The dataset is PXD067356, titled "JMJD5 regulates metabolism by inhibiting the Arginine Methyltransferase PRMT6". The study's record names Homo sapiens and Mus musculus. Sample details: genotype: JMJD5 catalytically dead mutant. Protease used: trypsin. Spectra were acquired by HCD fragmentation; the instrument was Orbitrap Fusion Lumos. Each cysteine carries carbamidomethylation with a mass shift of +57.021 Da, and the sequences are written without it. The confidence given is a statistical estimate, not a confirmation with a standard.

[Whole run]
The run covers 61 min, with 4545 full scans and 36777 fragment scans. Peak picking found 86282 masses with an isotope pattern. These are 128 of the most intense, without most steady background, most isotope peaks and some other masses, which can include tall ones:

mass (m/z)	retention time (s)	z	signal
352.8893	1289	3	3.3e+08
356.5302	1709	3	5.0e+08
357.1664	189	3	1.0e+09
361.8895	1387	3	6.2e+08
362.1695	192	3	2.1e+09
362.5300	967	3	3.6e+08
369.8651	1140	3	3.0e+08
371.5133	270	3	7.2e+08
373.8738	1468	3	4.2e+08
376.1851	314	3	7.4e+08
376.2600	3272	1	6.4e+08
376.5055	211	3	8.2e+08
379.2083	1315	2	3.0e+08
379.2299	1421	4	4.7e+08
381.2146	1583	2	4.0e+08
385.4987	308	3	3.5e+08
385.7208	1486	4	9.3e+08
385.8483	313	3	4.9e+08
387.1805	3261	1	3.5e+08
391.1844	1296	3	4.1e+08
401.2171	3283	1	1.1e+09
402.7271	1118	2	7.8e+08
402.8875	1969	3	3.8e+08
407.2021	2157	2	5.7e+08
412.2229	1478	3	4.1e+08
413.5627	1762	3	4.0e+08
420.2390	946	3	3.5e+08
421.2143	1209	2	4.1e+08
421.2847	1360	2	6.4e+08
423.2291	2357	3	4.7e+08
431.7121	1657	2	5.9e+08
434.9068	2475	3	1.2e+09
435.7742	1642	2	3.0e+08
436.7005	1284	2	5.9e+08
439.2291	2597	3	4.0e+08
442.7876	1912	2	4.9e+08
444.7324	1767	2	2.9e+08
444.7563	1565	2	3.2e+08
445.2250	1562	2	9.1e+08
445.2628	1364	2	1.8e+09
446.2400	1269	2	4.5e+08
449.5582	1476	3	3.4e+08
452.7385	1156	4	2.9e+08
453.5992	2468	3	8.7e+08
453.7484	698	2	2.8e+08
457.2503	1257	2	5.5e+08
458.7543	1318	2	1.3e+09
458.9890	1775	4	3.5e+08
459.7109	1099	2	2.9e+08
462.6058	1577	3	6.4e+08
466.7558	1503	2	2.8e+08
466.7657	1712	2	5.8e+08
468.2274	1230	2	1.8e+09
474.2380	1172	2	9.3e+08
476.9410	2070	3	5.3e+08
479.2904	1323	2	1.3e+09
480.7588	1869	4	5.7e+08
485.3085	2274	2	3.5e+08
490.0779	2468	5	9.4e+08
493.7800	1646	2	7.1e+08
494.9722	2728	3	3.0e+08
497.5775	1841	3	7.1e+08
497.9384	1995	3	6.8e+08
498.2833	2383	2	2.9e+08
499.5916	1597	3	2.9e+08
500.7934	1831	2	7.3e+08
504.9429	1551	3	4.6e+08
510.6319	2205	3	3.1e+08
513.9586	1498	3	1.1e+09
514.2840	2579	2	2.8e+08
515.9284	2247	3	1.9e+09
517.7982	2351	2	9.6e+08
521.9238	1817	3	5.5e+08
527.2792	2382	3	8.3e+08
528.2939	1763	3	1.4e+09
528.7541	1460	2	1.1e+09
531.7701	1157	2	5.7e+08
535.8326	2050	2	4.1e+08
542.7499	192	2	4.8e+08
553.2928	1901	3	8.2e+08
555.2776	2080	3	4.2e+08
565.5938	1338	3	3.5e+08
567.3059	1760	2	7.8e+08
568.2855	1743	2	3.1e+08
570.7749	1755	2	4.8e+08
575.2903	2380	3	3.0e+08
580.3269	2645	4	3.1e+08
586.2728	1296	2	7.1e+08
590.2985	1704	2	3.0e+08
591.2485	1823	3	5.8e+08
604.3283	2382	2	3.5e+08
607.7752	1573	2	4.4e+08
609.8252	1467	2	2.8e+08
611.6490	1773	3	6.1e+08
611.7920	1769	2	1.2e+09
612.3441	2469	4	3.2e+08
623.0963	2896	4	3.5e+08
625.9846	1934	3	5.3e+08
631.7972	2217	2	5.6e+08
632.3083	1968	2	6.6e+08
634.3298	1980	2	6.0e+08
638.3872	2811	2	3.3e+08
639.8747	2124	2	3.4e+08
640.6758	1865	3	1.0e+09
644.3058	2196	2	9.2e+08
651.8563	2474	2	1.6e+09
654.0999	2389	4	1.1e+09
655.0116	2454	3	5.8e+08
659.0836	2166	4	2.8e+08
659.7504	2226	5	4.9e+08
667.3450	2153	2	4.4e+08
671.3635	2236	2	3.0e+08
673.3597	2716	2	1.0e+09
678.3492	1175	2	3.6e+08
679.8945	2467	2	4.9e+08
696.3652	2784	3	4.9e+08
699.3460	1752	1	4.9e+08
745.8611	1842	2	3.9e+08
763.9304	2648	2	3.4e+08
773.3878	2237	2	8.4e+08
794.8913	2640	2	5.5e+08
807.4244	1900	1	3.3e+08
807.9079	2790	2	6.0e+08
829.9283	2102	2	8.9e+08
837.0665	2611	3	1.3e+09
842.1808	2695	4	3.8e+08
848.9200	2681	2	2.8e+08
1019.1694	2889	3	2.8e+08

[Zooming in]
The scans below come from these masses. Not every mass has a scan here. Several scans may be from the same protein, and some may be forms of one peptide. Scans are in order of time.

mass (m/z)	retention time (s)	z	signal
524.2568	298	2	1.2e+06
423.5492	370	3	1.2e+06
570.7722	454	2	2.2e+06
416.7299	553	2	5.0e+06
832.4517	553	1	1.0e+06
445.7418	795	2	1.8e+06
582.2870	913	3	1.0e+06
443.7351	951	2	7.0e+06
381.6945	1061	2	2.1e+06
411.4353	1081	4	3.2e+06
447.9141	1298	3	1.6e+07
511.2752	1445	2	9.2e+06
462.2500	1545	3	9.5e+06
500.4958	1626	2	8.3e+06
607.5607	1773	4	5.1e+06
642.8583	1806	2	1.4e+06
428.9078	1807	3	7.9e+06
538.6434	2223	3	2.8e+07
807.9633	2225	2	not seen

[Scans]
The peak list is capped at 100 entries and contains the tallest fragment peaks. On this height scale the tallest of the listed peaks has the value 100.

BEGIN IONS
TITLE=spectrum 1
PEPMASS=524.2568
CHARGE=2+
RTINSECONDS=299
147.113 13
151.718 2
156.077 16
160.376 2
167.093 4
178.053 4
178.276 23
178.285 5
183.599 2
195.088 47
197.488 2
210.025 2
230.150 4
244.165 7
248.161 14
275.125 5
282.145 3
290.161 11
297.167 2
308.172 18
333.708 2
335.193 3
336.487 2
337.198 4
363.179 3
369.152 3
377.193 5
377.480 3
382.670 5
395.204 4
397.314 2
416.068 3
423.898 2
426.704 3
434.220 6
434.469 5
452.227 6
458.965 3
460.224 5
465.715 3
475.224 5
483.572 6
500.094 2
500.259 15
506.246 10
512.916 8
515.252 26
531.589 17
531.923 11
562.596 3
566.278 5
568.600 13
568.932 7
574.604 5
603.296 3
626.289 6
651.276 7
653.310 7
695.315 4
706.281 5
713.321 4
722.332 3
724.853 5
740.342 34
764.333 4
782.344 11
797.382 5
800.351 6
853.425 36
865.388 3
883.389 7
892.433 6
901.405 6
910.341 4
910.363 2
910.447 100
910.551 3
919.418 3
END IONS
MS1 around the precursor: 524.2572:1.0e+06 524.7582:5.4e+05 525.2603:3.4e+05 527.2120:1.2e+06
ID: HGLSSGSSSTK, near certain, 99%
Protein: Mediator of RNA polymerase II transcription subunit 1 (MED1, Q15648)
Peak identities: 147.113 = y1 | 167.093 = a2 | 195.088 = b2 | 230.150 = y2-H2O | 248.161 = y2 | 290.161 = b3-H2O | 308.172 = b3 | 335.193 = y3 | 377.193 = b4-H2O | 395.204 = b4 | 515.252 = precursor-H2O^2 | 566.278 = y6 | 626.289 = b7 | 653.310 = y7 | 695.315 = b8-H2O | 713.321 = b8 | 722.332 = y8-H2O | 740.342 = y8 | 782.344 = b9-H2O | 800.351 = b9 | 853.425 = y9 | 883.389 = b10-H2O | 892.433 = y10-H2O | 901.405 = b10 | 910.447 = y10

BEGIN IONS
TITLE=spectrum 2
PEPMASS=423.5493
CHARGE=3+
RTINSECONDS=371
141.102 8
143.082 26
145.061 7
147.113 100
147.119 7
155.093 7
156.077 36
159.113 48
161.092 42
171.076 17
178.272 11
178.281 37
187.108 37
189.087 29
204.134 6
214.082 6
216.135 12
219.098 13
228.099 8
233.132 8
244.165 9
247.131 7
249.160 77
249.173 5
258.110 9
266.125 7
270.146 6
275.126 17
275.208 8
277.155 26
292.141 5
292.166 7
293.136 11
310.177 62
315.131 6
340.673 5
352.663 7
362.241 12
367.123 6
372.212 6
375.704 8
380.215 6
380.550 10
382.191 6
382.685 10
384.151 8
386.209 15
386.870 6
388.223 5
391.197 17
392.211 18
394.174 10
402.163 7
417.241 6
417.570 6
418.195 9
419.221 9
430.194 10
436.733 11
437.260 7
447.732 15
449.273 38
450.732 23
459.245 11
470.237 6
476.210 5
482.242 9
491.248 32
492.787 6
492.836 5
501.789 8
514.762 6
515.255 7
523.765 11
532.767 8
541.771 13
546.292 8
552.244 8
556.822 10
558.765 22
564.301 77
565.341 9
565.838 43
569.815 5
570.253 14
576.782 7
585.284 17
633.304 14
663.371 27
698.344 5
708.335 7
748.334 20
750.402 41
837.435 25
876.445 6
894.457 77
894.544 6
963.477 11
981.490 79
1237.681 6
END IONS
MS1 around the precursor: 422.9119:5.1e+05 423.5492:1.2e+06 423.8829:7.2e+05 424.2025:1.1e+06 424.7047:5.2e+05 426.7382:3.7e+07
ID: VSTSGSSVDSSKK, near certain, 99%
Protein: Mediator of RNA polymerase II transcription subunit 1 (MED1, Q15648)
Peak identities: 145.061 = int(SG) | 147.113 = y1 | 159.113 = a2 | 161.092 = int(ST-CO) | 171.076 = int(ST-H2O) | 187.108 = b2 | 189.087 = int(ST) | 216.135 = y4-H2O^2 | 270.146 = b3-H2O | 275.208 = y2 | 362.241 = y3 | 375.704 = y7^2 | 418.195 = int(DSSK) | 419.221 = y8^2 | 447.732 = y9^2 | 449.273 = y4 | 482.242 = y10-H2O^2 | 491.248 = y10^2 | 532.767 = y11-H2O^2 | 541.771 = y11^2 | 546.292 = y5-H2O | 564.301 = y5 | 585.284 = y12^2 | 663.371 = y6 | 750.402 = y7 | 837.435 = y8 | 876.445 = y9-H2O | 894.457 = y9 | 963.477 = y10-H2O | 981.490 = y10

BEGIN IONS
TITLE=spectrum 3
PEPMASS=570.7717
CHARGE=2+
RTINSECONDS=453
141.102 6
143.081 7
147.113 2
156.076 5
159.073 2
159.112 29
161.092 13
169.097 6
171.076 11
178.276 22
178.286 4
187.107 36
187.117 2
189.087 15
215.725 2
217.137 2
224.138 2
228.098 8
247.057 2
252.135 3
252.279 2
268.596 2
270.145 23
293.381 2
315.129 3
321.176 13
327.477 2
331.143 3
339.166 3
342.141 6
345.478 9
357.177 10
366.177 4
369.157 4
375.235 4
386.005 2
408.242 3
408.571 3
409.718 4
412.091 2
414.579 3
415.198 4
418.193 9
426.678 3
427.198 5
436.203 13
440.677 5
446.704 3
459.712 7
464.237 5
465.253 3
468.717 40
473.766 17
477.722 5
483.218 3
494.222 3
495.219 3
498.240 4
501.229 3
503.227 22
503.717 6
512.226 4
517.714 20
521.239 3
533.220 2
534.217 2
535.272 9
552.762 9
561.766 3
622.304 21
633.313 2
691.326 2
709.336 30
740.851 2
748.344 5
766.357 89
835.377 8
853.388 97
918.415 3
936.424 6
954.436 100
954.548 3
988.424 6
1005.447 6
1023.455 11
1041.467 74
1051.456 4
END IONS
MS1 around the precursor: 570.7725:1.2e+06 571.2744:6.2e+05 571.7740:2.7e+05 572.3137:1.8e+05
Compared with scan 2, this peptide measures about 128.10 Da lighter. The peaks in common include that scan's b2 and y1. Shifted by that mass: scan 2's y4 to 321.176 (y3 here), y5 to 436.203 (y4 here), y6 to 535.272 (y5 here), y7 to 622.304 (y6 here), y8 to 709.336 (y7 here).
ID: VSTSGSSVDSSK, near certain, 99%
Protein: Mediator of RNA polymerase II transcription subunit 1 (MED1, Q15648)
Peak identities: 147.113 = y1 | 159.112 = a2 | 161.092 = int(ST-CO) | 169.097 = b2-H2O | 171.076 = int(ST-H2O) | 187.107 = b2 | 189.087 = int(ST) | 270.145 = b3-H2O | 321.176 = y3 | 357.177 = b4-H2O | 418.193 = y4-H2O | 427.198 = y9^2 | 436.203 = y4 | 468.717 = y10-H2O^2 | 477.722 = y10^2 | 501.229 = b6-H2O | 521.239 = y11^2 | 535.272 = y5 | 561.766 = precursor-H2O^2 | 622.304 = y6 | 691.326 = y7-H2O | 709.336 = y7 | 748.344 = y8-H2O | 766.357 = y8 | 835.377 = y9-H2O | 853.388 = y9 | 936.424 = y10-H2O | 954.436 = y10 | 1023.455 = y11-H2O | 1041.467 = y11

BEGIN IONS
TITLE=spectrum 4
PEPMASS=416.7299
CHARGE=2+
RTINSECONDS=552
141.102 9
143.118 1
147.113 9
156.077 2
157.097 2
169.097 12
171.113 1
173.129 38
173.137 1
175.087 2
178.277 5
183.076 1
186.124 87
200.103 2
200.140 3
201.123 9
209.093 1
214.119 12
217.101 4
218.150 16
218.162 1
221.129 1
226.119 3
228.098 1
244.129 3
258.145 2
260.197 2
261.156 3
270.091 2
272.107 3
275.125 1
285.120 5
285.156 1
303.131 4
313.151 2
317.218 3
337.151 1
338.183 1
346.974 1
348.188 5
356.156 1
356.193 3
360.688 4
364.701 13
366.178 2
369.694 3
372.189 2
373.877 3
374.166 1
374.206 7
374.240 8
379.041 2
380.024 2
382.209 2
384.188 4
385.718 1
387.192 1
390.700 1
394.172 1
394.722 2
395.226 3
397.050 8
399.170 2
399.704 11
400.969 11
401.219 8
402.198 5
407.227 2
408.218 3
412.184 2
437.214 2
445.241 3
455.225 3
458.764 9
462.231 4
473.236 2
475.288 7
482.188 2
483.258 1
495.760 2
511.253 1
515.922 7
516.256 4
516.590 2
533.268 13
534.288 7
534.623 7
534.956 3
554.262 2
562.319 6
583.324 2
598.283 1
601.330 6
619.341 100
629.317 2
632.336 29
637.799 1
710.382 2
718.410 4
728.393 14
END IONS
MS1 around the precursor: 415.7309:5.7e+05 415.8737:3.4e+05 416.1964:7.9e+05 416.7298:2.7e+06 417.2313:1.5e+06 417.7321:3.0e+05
ID: NVGSTGVAK, near certain, 99%
Protein: Mediator of RNA polymerase II transcription subunit 1 (MED1, Q15648)
Peak identities: 143.118 = int(VA-CO) | 147.113 = y1 | 157.097 = int(VG) | 171.113 = int(VA) | 186.124 = a2 | 200.140 = y2-H2O | 201.123 = y2-NH3 | 214.119 = b2 | 218.150 = y2 | 226.119 = int(VGS-H2O) | 244.129 = int(VGS) | 258.145 = int(TGV) | 303.131 = int(GSTG) | 317.218 = y3 | 374.240 = y4 | 408.218 = precursor-NH3^2 | 475.288 = y5 | 562.319 = y6 | 598.283 = b7-NH3 | 601.330 = y7-H2O | 619.341 = y7 | 718.410 = y8

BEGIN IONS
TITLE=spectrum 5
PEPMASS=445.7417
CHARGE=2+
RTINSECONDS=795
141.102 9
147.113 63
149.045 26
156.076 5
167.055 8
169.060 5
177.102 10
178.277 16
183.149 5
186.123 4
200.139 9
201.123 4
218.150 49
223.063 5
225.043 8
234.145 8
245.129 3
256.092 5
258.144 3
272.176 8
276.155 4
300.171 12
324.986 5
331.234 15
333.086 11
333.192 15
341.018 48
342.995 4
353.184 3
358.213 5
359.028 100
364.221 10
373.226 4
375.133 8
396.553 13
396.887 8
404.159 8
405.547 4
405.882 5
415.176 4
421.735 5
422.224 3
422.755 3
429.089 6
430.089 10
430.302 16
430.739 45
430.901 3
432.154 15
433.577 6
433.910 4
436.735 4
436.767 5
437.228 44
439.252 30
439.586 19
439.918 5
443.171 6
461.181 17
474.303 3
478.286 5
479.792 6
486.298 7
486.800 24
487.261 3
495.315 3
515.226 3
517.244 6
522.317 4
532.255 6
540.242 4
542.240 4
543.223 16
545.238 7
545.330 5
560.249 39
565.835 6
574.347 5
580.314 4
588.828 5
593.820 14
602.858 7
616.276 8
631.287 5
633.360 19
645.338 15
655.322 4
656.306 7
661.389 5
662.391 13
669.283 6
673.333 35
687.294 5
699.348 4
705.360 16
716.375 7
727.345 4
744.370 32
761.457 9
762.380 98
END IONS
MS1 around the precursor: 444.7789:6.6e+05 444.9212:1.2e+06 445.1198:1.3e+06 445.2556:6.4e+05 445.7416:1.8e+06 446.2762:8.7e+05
ID: KGCDVLAK, near certain, 99%
Protein: Probable ATP-dependent RNA helicase DDX23 (DDX23, Q9BUQ8)
Peak identities: 147.113 = y1 | 186.123 = b2 | 200.139 = y2-H2O | 201.123 = y2-NH3 | 218.150 = y2 | 331.234 = y3 | 333.086 = int(GCD) | 353.184 = y6^2 | 375.133 = int(CDV) | 430.302 = y4 | 432.154 = int(GCDV) | 436.735 = precursor-H2O^2 | 437.228 = precursor-NH3^2 | 443.171 = b4-H2O | 461.181 = b4 | 532.255 = a5 | 542.240 = b5-H2O | 543.223 = b5-NH3 | 545.330 = y5 | 560.249 = b5 | 645.338 = a6 | 655.322 = b6-H2O | 656.306 = b6-NH3 | 673.333 = b6 | 705.360 = y6 | 716.375 = a7 | 727.345 = b7-NH3 | 744.370 = b7 | 762.380 = y7

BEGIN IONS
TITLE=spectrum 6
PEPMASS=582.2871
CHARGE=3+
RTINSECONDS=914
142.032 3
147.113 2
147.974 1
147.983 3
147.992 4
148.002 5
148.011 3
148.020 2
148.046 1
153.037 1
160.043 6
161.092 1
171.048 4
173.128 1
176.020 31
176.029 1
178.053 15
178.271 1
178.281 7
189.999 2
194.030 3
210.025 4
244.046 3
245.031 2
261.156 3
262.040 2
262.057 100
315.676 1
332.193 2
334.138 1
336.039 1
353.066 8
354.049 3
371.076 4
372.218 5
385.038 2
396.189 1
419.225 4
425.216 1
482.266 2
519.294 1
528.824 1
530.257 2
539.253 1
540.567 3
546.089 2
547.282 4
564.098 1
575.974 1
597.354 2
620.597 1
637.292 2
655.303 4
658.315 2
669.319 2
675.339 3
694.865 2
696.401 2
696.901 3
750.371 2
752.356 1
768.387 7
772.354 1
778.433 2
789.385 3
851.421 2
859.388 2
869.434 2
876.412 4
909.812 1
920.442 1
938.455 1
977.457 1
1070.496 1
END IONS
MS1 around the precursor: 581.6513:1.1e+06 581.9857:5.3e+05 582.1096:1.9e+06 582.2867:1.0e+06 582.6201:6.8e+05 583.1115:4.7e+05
ID: VTSHTELTSNQQSANK, near certain, 99%
Protein: Adenomatous polyposis coli protein (APC, P25054)
Peak identities: 147.113 = y1 | 173.128 = a2 | 261.156 = y2 | 332.193 = y3 | 419.225 = y4 | 425.216 = b4 | 530.257 = y5-NH3 | 547.282 = y5 | 637.292 = b6-H2O | 655.303 = b6 | 658.315 = y6-NH3 | 675.339 = y6 | 750.371 = b7-H2O | 768.387 = b7 | 772.354 = y7-NH3 | 789.385 = y7 | 851.421 = b8-H2O | 859.388 = y8-NH3 | 869.434 = b8 | 876.412 = y8 | 938.455 = b9-H2O | 977.457 = y9 | 1070.496 = b10

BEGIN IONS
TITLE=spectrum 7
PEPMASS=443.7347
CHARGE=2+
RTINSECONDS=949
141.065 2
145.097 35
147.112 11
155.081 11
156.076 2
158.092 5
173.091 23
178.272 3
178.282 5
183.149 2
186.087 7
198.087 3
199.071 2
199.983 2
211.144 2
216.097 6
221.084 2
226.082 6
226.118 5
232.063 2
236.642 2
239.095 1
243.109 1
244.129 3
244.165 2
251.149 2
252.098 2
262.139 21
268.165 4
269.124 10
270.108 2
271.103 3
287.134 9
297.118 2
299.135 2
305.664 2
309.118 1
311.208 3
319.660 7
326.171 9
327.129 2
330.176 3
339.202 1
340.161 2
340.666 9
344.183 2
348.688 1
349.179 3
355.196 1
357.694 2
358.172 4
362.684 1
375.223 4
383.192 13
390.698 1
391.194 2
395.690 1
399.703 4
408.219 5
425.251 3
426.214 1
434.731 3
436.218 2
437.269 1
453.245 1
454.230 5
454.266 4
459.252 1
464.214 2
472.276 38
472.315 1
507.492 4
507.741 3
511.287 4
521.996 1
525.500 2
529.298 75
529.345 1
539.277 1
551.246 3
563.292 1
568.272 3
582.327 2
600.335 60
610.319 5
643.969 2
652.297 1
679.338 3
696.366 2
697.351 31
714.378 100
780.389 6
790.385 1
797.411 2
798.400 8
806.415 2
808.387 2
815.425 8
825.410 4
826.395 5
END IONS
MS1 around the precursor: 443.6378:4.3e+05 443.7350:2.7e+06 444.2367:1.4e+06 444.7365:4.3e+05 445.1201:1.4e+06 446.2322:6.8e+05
ID: ATNAGPLDK, near certain, 99%
Protein: Mediator of RNA polymerase II transcription subunit 1 (MED1, Q15648)
Peak identities: 145.097 = a2 | 147.112 = y1 | 155.081 = b2-H2O | 158.092 = int(NA-CO) | 173.091 = b2 | 183.149 = int(PL-CO) | 186.087 = int(NA) | 198.087 = int(TN-H2O) | 211.144 = int(PL) | 216.097 = int(TN) | 226.118 = int(AGP) | 236.642 = y4^2 | 243.109 = int(NAG) | 244.129 = y2-H2O | 262.139 = y2 | 268.165 = int(GPL) | 269.124 = b3-H2O | 270.108 = b3-NH3 | 287.134 = b3 | 326.171 = int(PLD) | 330.176 = a4 | 339.202 = int(AGPL) | 340.161 = b4-H2O | 348.688 = y7-H2O^2 | 349.179 = y7-NH3^2 | 357.694 = y7^2 | 358.172 = b4 | 375.223 = y3 | 383.192 = int(GPLD) | 399.703 = y8-NH3^2 | 408.219 = y8^2 | 434.731 = precursor-H2O^2 | 454.266 = y4-H2O | 472.276 = y4 | 511.287 = y5-H2O | 529.298 = y5 | 582.327 = y6-H2O | 600.335 = y6 | 696.366 = y7-H2O | 697.351 = y7-NH3 | 714.378 = y7 | 797.411 = y8-H2O | 798.400 = y8-NH3 | 815.425 = y8

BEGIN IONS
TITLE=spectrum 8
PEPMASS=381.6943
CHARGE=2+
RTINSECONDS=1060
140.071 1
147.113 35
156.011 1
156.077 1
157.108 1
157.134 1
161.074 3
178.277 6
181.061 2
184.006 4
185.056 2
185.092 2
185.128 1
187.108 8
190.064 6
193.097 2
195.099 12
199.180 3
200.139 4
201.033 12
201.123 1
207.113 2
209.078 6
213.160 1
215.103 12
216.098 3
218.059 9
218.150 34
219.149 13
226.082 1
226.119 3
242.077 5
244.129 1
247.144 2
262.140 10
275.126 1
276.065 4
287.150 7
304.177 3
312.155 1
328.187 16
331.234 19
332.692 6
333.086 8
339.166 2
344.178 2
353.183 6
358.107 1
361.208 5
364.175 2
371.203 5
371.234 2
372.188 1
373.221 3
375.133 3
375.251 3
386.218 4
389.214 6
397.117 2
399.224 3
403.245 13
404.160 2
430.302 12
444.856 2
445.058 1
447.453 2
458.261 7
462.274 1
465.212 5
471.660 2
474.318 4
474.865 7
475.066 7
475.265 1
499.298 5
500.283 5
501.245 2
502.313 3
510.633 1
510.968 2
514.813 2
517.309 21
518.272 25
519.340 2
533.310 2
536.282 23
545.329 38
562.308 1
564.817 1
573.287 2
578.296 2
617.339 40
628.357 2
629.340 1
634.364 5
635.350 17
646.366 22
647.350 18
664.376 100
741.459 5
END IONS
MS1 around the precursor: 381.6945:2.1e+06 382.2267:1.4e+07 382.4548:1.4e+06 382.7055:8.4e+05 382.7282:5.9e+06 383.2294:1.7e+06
Against scan 5, this peptide measures about 128.09 Da lighter. Shared peaks include that scan's y1, y2, y3, y4, y5 and y6^2. Moved by the same mass: scan 5's b4 to 333.086 (b3 here).
ID: GCDVLAK, near certain, 99%
Protein: Probable ATP-dependent RNA helicase DDX23 (DDX23, Q9BUQ8)
Peak identities: 147.113 = y1 | 190.064 = a2 | 200.139 = y2-H2O | 201.123 = y2-NH3 | 218.059 = b2 | 218.150 = y2 | 328.187 = int(DVL) | 331.234 = y3 | 333.086 = b3 | 344.178 = y6-H2O^2 | 353.183 = y6^2 | 375.133 = int(CDV) | 399.224 = int(DVLA) | 430.302 = y4 | 545.329 = y5

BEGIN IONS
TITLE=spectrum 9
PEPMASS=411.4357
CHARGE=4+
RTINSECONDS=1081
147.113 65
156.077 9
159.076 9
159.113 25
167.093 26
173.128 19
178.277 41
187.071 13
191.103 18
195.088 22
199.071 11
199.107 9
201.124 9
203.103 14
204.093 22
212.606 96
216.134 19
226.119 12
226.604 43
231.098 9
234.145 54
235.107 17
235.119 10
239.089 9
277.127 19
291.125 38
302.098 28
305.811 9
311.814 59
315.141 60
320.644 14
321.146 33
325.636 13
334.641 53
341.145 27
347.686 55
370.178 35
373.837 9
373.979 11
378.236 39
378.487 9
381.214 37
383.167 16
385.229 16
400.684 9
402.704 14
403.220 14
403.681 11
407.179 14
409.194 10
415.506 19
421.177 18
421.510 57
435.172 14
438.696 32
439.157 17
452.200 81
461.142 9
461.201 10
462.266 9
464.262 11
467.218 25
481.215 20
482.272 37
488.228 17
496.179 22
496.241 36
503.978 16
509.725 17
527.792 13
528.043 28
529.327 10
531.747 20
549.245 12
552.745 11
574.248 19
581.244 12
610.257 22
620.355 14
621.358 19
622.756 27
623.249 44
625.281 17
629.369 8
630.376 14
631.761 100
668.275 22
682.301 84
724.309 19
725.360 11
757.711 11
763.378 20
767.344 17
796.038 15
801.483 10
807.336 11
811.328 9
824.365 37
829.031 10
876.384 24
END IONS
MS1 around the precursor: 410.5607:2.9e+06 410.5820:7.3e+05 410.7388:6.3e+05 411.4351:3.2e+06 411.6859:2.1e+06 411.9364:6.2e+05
ID: [Carbamyl]-DRHESVGHGEDFSK, likely, 80% / another sequence or form, long shot, 20%
Protein: Mediator of RNA polymerase II transcription subunit 1 (MED1, Q15648), if the peptide is right
Peak identities: 147.113 = y1 | 159.076 = int(GE-CO) | 167.093 = int(GH-CO) | 187.071 = int(GE) | 195.088 = int(GH) | 216.134 = y2-H2O | 226.604 = b3^2 | 234.145 = y2 | 235.107 = int(FS) | 291.125 = b4^2 | 302.098 = int(GED) | 315.141 = b2 | 321.146 = b8^3 | 325.636 = b5-H2O^2 | 334.641 = b5^2 | 381.214 = y3 | 383.167 = b10^3 | 403.681 = b7-H2O^2 | 407.179 = precursor-NH3^4 | 421.510 = b11^3 | 435.172 = b3-NH3 | 438.696 = y8^2 | 439.157 = int(HGED) | 452.200 = b3 | 481.215 = b8^2 | 488.228 = y9^2 | 496.241 = y4 | 509.725 = b9^2 | 531.747 = y10^2 | 574.248 = b10^2 | 581.244 = b4 | 622.756 = b11-H2O^2 | 623.249 = b11-NH3^2 | 625.281 = y5 | 631.761 = b11^2 | 668.275 = b5 | 682.301 = y6 | 767.344 = b6 | 807.336 = b7-NH3 | 824.365 = b7 | 876.384 = y8

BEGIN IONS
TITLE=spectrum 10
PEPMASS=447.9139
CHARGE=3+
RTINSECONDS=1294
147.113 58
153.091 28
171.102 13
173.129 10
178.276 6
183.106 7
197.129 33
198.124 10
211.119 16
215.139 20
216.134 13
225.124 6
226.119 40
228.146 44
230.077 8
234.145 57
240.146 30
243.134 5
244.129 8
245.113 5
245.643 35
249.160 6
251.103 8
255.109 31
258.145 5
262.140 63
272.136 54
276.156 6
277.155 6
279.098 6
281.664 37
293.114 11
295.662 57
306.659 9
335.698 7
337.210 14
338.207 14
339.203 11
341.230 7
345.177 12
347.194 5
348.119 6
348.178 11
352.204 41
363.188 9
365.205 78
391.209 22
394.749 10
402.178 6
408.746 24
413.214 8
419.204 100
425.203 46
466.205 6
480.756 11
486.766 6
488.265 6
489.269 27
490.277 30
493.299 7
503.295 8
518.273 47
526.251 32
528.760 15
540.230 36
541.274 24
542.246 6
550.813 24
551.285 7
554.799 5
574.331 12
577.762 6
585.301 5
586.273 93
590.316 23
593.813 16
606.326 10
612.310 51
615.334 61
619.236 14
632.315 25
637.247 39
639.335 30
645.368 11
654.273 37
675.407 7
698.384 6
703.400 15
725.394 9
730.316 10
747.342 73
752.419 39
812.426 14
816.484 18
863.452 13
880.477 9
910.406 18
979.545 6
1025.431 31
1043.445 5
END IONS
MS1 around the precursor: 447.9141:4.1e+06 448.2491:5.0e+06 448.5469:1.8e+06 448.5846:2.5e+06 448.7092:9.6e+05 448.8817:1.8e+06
ID: ARHPQLLYESK, near certain, 99%
Protein: Casein kinase I isoform alpha (CSNK1A1, P48729)
Peak identities: 147.113 = y1 | 183.106 = b3^2 | 211.119 = b2-NH3 | 216.134 = y2-H2O | 228.146 = b2 | 234.145 = y2 | 295.662 = b5^2 | 337.210 = a3 | 339.203 = int(PQL) | 345.177 = y3-H2O | 347.194 = b3-H2O | 348.178 = b3-NH3 | 352.204 = b6^2 | 363.188 = y3 | 365.205 = b3 | 408.746 = b7^2 | 480.756 = y8-NH3^2 | 489.269 = y8^2 | 490.277 = b8^2 | 526.251 = y4 | 554.799 = b9^2 | 590.316 = b5 | 639.335 = y5 | 675.407 = a6 | 703.400 = b6 | 752.419 = y6 | 816.484 = b7 | 863.452 = y7-NH3 | 880.477 = y7 | 979.545 = b8
Looks chimeric with: EIECSIAGAHEK, 3+, precursor 448.55. Ions: 243.134 = b2 | 276.156 = y2 | 413.214 = y3 | 541.274 = y5 | 612.310 = y6 | 619.236 = b5 | 725.394 = y7 | 812.426 = y8

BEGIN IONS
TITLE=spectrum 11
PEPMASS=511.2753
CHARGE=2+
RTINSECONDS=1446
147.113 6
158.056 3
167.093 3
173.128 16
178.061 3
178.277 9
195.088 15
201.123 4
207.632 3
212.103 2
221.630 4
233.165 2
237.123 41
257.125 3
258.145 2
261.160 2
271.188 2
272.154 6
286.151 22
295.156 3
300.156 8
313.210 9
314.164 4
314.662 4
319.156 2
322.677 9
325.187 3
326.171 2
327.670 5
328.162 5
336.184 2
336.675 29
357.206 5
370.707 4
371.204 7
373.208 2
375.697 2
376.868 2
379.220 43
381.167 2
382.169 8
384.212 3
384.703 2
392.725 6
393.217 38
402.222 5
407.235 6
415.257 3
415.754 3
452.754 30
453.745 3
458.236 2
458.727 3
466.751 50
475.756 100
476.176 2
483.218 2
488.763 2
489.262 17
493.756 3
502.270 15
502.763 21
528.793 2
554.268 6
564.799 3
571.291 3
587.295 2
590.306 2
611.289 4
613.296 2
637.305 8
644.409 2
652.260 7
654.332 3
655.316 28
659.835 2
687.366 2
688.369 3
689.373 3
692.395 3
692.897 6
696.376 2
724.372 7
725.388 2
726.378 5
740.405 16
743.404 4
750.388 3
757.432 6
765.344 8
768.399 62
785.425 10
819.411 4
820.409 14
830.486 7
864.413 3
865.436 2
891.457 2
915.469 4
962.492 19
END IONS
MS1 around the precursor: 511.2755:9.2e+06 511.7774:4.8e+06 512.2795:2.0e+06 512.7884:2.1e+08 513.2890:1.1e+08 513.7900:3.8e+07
ID: RREETIFA, near certain, 99%
Protein: Probable ATP-dependent RNA helicase DDX23 (DDX23, Q9BUQ8)
Peak identities: 233.165 = int(IF-CO) | 237.123 = y2 | 261.160 = int(IF) | 286.151 = b4^2 | 313.210 = b2 | 327.670 = b5-H2O^2 | 328.162 = b5-NH3^2 | 336.675 = b5^2 | 384.212 = b6-H2O^2 | 384.703 = b6-NH3^2 | 393.217 = b6^2 | 458.236 = b7-NH3^2 | 466.751 = b7^2 | 502.270 = precursor-H2O^2 | 502.763 = precursor-NH3^2 | 554.268 = b4-NH3 | 571.291 = b4 | 654.332 = b5-H2O | 655.316 = b5-NH3 | 757.432 = a6 | 768.399 = b6-NH3 | 785.425 = b6 | 865.436 = y7 | 915.469 = b7-NH3

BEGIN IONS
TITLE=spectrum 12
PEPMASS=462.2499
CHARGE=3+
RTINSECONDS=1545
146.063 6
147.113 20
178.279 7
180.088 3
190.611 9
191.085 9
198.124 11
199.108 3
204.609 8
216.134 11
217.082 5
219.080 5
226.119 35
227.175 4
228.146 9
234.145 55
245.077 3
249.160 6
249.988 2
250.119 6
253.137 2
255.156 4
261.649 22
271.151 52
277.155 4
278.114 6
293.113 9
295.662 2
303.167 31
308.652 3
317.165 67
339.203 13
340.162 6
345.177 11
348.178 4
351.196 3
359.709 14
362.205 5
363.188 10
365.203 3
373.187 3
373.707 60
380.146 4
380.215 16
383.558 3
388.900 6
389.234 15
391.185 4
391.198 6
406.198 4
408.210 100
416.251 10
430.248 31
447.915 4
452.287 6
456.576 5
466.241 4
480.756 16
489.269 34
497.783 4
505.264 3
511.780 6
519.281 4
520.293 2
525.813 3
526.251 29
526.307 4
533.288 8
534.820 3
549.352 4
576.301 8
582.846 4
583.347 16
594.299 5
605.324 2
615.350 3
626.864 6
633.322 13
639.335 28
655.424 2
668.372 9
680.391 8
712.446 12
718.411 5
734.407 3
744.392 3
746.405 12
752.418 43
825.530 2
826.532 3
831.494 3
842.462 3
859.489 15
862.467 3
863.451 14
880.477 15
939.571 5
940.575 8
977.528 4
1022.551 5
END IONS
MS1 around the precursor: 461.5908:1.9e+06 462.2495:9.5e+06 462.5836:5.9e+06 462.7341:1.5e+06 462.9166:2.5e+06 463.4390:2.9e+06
Against scan 10, this peptide measures about 43.01 Da heavier. Shared peaks include scan 10's y1, y2, y3, y4, y5, y6, y7 and y8^2. Moved by the same mass, divided by the ion's charge: that scan's b2 to 271.151, b3 to 408.210, b3^2 to 204.609, b5 to 633.322, b5^2 to 317.165.
ID: [Carbamyl]-ARHPQLLYESK, likely, 80% / another sequence or form, long shot, 20%
Protein: Casein kinase I isoform alpha (CSNK1A1, P48729), if the peptide is right
Peak identities: 147.113 = y1 | 198.124 = int(PQ-CO) | 204.609 = b3^2 | 216.134 = y2-H2O | 217.082 = int(ES) | 226.119 = int(PQ) | 227.175 = int(LL) | 234.145 = y2 | 249.160 = int(LY-CO) | 253.137 = b4^2 | 271.151 = b2 | 277.155 = int(LY) | 293.113 = int(YE) | 308.652 = b5-NH3^2 | 317.165 = b5^2 | 339.203 = int(PQL) | 345.177 = y3-H2O | 363.188 = y3 | 373.707 = b6^2 | 380.146 = int(YES) | 380.215 = a3 | 391.185 = b3-NH3 | 406.198 = int(LYE) | 408.210 = b3 | 430.248 = b7^2 | 452.287 = int(PQLL) | 456.576 = precursor-NH3^3 | 480.756 = y8-NH3^2 | 489.269 = y8^2 | 505.264 = b4 | 511.780 = b8^2 | 519.281 = int(RHPQ) | 526.251 = y4 | 576.301 = b9^2 | 605.324 = a5 | 615.350 = int(PQLLY) | 633.322 = b5 | 639.335 = y5 | 718.411 = a6 | 734.407 = y6-H2O | 744.392 = int(PQLLYE) | 746.405 = b6 | 752.418 = y6 | 831.494 = a7 | 842.462 = b7-NH3 | 859.489 = b7 | 862.467 = y7-H2O | 863.451 = y7-NH3 | 880.477 = y7 | 977.528 = y8 | 1022.551 = b8

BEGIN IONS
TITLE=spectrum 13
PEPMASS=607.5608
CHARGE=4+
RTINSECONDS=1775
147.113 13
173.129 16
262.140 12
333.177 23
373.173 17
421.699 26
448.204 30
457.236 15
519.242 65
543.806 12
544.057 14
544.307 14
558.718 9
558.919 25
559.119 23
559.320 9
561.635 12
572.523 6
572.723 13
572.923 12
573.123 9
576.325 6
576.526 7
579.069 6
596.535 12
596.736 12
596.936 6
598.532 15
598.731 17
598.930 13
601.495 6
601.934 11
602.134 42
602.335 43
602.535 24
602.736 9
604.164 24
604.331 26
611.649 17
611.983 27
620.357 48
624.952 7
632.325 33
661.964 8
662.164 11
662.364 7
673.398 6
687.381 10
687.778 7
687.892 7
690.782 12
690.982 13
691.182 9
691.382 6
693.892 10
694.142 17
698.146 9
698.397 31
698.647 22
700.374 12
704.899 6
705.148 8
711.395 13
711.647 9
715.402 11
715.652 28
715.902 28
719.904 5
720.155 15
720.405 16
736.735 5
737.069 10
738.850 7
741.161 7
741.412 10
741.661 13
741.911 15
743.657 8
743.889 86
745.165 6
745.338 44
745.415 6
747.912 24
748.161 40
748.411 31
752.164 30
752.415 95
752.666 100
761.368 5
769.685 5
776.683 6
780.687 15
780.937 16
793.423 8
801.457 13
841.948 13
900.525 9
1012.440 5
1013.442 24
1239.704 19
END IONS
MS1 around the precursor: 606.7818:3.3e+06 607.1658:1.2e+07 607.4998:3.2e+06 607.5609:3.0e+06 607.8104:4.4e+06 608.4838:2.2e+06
ID: VAHHGENPVSCPELVQQLREK, very likely, 90%
Protein: Mediator of RNA polymerase II transcription subunit 1 (MED1, Q15648)
Peak identities: 147.113 = y1 | 373.173 = b7^2 | 421.699 = b8^2 | 561.635 = y14^3 | 620.357 = y10^2 | 673.398 = y5 | 700.374 = y11^2 | 743.889 = y12^2 | 745.338 = b7 | 793.423 = y13^2 | 801.457 = y6 | 841.948 = y14^2 | 900.525 = y7 | 1239.704 = y10

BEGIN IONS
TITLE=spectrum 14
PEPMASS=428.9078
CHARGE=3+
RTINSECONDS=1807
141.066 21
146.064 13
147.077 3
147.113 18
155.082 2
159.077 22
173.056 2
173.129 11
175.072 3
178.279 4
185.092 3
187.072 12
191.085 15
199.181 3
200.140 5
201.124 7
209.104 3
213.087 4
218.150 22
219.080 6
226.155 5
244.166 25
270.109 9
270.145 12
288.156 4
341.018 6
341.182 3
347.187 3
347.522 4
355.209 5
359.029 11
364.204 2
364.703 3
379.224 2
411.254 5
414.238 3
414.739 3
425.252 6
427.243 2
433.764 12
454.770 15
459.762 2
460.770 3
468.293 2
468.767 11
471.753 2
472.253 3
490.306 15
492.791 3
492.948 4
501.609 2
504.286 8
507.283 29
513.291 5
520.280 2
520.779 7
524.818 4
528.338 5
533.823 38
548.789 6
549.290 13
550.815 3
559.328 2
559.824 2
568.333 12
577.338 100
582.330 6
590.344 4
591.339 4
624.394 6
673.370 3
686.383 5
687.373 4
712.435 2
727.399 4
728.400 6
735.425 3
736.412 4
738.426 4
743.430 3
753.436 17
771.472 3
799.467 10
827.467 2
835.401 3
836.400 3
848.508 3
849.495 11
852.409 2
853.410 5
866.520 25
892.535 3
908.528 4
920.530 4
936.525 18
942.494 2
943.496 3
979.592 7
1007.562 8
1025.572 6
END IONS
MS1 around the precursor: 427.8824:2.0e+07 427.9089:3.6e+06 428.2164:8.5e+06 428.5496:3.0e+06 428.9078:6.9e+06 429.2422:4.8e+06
ID: MSSLLERLHAK, near certain, 99%
Protein: Mediator of RNA polymerase II transcription subunit 1 (MED1, Q15648)
Peak identities: 147.077 = int(SS-CO) | 147.113 = y1 | 175.072 = int(SS) | 191.085 = a2 | 200.140 = y2-H2O | 201.124 = y2-NH3 | 209.104 = int(HA) | 218.150 = y2 | 219.080 = b2 | 270.145 = int(SSL-H2O) | 288.156 = int(SSL) | 355.209 = y3 | 425.252 = y7-NH3^2 | 433.764 = y7^2 | 468.293 = y4 | 490.306 = y8^2 | 524.818 = y9-H2O^2 | 533.823 = y9^2 | 568.333 = y10-H2O^2 | 577.338 = y10^2 | 624.394 = y5 | 735.425 = y6-H2O | 736.412 = y6-NH3 | 753.436 = y6 | 848.508 = y7-H2O | 849.495 = y7-NH3 | 866.520 = y7

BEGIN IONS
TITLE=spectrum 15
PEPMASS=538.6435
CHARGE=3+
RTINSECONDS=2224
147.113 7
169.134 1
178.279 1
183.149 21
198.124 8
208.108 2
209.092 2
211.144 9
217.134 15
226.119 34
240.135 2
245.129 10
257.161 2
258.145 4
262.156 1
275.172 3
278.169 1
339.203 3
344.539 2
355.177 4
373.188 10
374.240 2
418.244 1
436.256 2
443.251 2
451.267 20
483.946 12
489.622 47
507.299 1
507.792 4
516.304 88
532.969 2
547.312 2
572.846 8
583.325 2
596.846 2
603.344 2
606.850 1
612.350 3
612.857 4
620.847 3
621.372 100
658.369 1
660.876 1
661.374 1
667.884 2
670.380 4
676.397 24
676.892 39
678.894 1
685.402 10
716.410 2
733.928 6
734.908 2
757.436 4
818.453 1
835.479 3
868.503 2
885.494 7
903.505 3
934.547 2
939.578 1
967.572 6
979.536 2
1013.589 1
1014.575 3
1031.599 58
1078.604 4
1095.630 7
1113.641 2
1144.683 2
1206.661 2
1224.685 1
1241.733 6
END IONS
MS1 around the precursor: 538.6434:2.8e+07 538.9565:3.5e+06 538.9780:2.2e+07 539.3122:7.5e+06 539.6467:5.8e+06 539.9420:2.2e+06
ID: FPQPIPVSRAFVQK, near certain, 99%
Protein: Mediator of RNA polymerase II transcription subunit 1 (MED1, Q15648)
Peak identities: 147.113 = y1 | 183.149 = int(PI-CO) | 198.124 = int(PQ-CO) | 211.144 = int(PI) | 217.134 = a2 | 226.119 = int(PQ) | 245.129 = b2 | 257.161 = y2-H2O | 258.145 = y2-NH3 | 275.172 = y2 | 339.203 = int(QPI) | 355.177 = b3-H2O | 373.188 = b3 | 374.240 = y3 | 418.244 = y7^2 | 436.256 = int(PQPI) | 489.622 = y13^3 | 507.299 = y9-H2O^2 | 507.792 = y9-NH3^2 | 516.304 = y9^2 | 532.969 = precursor-NH3^3 | 547.312 = b10^2 | 572.846 = y10^2 | 583.325 = b5 | 612.857 = y11-NH3^2 | 620.847 = b11^2 | 621.372 = y11^2 | 658.369 = int(PVSRAF) | 661.374 = b12-H2O^2 | 670.380 = b12^2 | 676.397 = y12-H2O^2 | 676.892 = y12-NH3^2 | 685.402 = y12^2 | 733.928 = y13^2 | 818.453 = y7-NH3 | 835.479 = y7 | 934.547 = y8 | 1013.589 = y9-H2O | 1014.575 = y9-NH3 | 1031.599 = y9 | 1144.683 = y10 | 1241.733 = y11

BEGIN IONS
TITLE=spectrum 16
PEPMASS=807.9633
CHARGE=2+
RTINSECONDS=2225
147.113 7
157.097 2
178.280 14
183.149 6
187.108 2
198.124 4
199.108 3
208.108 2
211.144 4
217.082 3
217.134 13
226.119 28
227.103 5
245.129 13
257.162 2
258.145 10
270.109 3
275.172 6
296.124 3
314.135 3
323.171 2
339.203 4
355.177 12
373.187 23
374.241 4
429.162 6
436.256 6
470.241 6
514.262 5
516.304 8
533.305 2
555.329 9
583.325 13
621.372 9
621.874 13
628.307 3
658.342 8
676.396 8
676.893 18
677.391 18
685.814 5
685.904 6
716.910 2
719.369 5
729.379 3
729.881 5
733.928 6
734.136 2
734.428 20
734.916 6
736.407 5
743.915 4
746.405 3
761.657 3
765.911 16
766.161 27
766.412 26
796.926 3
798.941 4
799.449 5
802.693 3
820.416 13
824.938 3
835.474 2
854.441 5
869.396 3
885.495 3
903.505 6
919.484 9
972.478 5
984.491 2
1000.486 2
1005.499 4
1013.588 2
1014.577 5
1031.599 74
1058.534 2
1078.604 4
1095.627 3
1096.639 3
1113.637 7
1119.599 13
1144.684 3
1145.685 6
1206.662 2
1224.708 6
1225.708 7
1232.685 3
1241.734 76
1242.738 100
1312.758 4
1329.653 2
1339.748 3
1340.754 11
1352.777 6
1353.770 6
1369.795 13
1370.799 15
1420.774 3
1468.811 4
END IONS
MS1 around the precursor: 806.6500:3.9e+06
ID: FPQPIPVSRAFVQK with an M+1 precursor, near certain, 99%
Protein: Mediator of RNA polymerase II transcription subunit 1 (MED1, Q15648)
Peak identities: 147.113 = y1 | 217.134 = a2 | 245.129 = b2 | 257.162 = y2-H2O | 258.145 = y2-NH3 | 275.172 = y2 | 323.171 = int(PQP) | 339.203 = int(QPI) | 355.177 = b3-H2O | 373.187 = b3 | 374.241 = y3 | 436.256 = int(PQPI) | 470.241 = b4 | 516.304 = y9^2 | 533.305 = int(PQPIP) | 555.329 = a5 | 583.325 = b5 | 621.372 = y11^2 | 621.874 = y11^2 13C | 676.396 = y12-H2O^2 | 676.893 = y12-NH3^2 | 677.391 = y12-NH3^2 13C | 733.928 = y13^2 | 734.428 = y13^2 13C | 798.941 = precursor-NH3^2 | 799.449 = precursor-NH3^2 13C | 835.474 = y7 | 1013.588 = y9-H2O | 1014.577 = y9-NH3 | 1031.599 = y9 | 1144.684 = y10 | 1145.685 = y10 13C | 1224.708 = y11-NH3 | 1225.708 = y11-NH3 13C | 1241.734 = y11 | 1242.738 = y11 13C | 1339.748 = b12 | 1340.754 = b12 13C | 1352.777 = y12-NH3 | 1353.770 = y12-NH3 13C | 1369.795 = y12 | 1370.799 = y12 13C

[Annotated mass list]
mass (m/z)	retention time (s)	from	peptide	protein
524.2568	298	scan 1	HGLSSGSSSTK	MED1
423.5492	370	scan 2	VSTSGSSVDSSKK	MED1
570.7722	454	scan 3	VSTSGSSVDSSK	MED1
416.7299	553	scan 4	NVGSTGVAK	MED1
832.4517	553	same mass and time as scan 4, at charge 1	NVGSTGVAK	MED1
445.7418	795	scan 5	KGCDVLAK	DDX23
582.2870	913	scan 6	VTSHTELTSNQQSANK	APC
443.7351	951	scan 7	ATNAGPLDK	MED1
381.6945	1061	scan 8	GCDVLAK	DDX23
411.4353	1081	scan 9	[Carbamyl]-DRHESVGHGEDFSK (uncertain)	MED1, if the peptide is right
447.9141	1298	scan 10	ARHPQLLYESK	CSNK1A1
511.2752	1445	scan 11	RREETIFA	DDX23
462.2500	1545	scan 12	[Carbamyl]-ARHPQLLYESK (uncertain)	CSNK1A1, if the peptide is right
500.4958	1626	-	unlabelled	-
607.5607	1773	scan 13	VAHHGENPVSCPELVQQLREK	MED1
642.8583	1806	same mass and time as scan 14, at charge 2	MSSLLERLHAK	MED1
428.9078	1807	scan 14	MSSLLERLHAK	MED1
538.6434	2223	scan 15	FPQPIPVSRAFVQK	MED1
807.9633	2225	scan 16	FPQPIPVSRAFVQK with an M+1 precursor	MED1

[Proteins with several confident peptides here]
- Scans 1, 2, 3, 4, 7, 13, 14, 15 and 16: 8 peptides of Mediator of RNA polymerase II transcription subunit 1 (MED1, Q15648). These scans cover residues 16-26, 125-145, 194-202, 307-320, 1161-1171, 1365-1377 and 1383-1391 of its 1581 residues. Scan 9 may belong here too.
- Scans 5, 8 and 11: 3 peptides of Probable ATP-dependent RNA helicase DDX23 (DDX23, Q9BUQ8). These scans cover residues 675-682 and 813-820 of its 820 residues.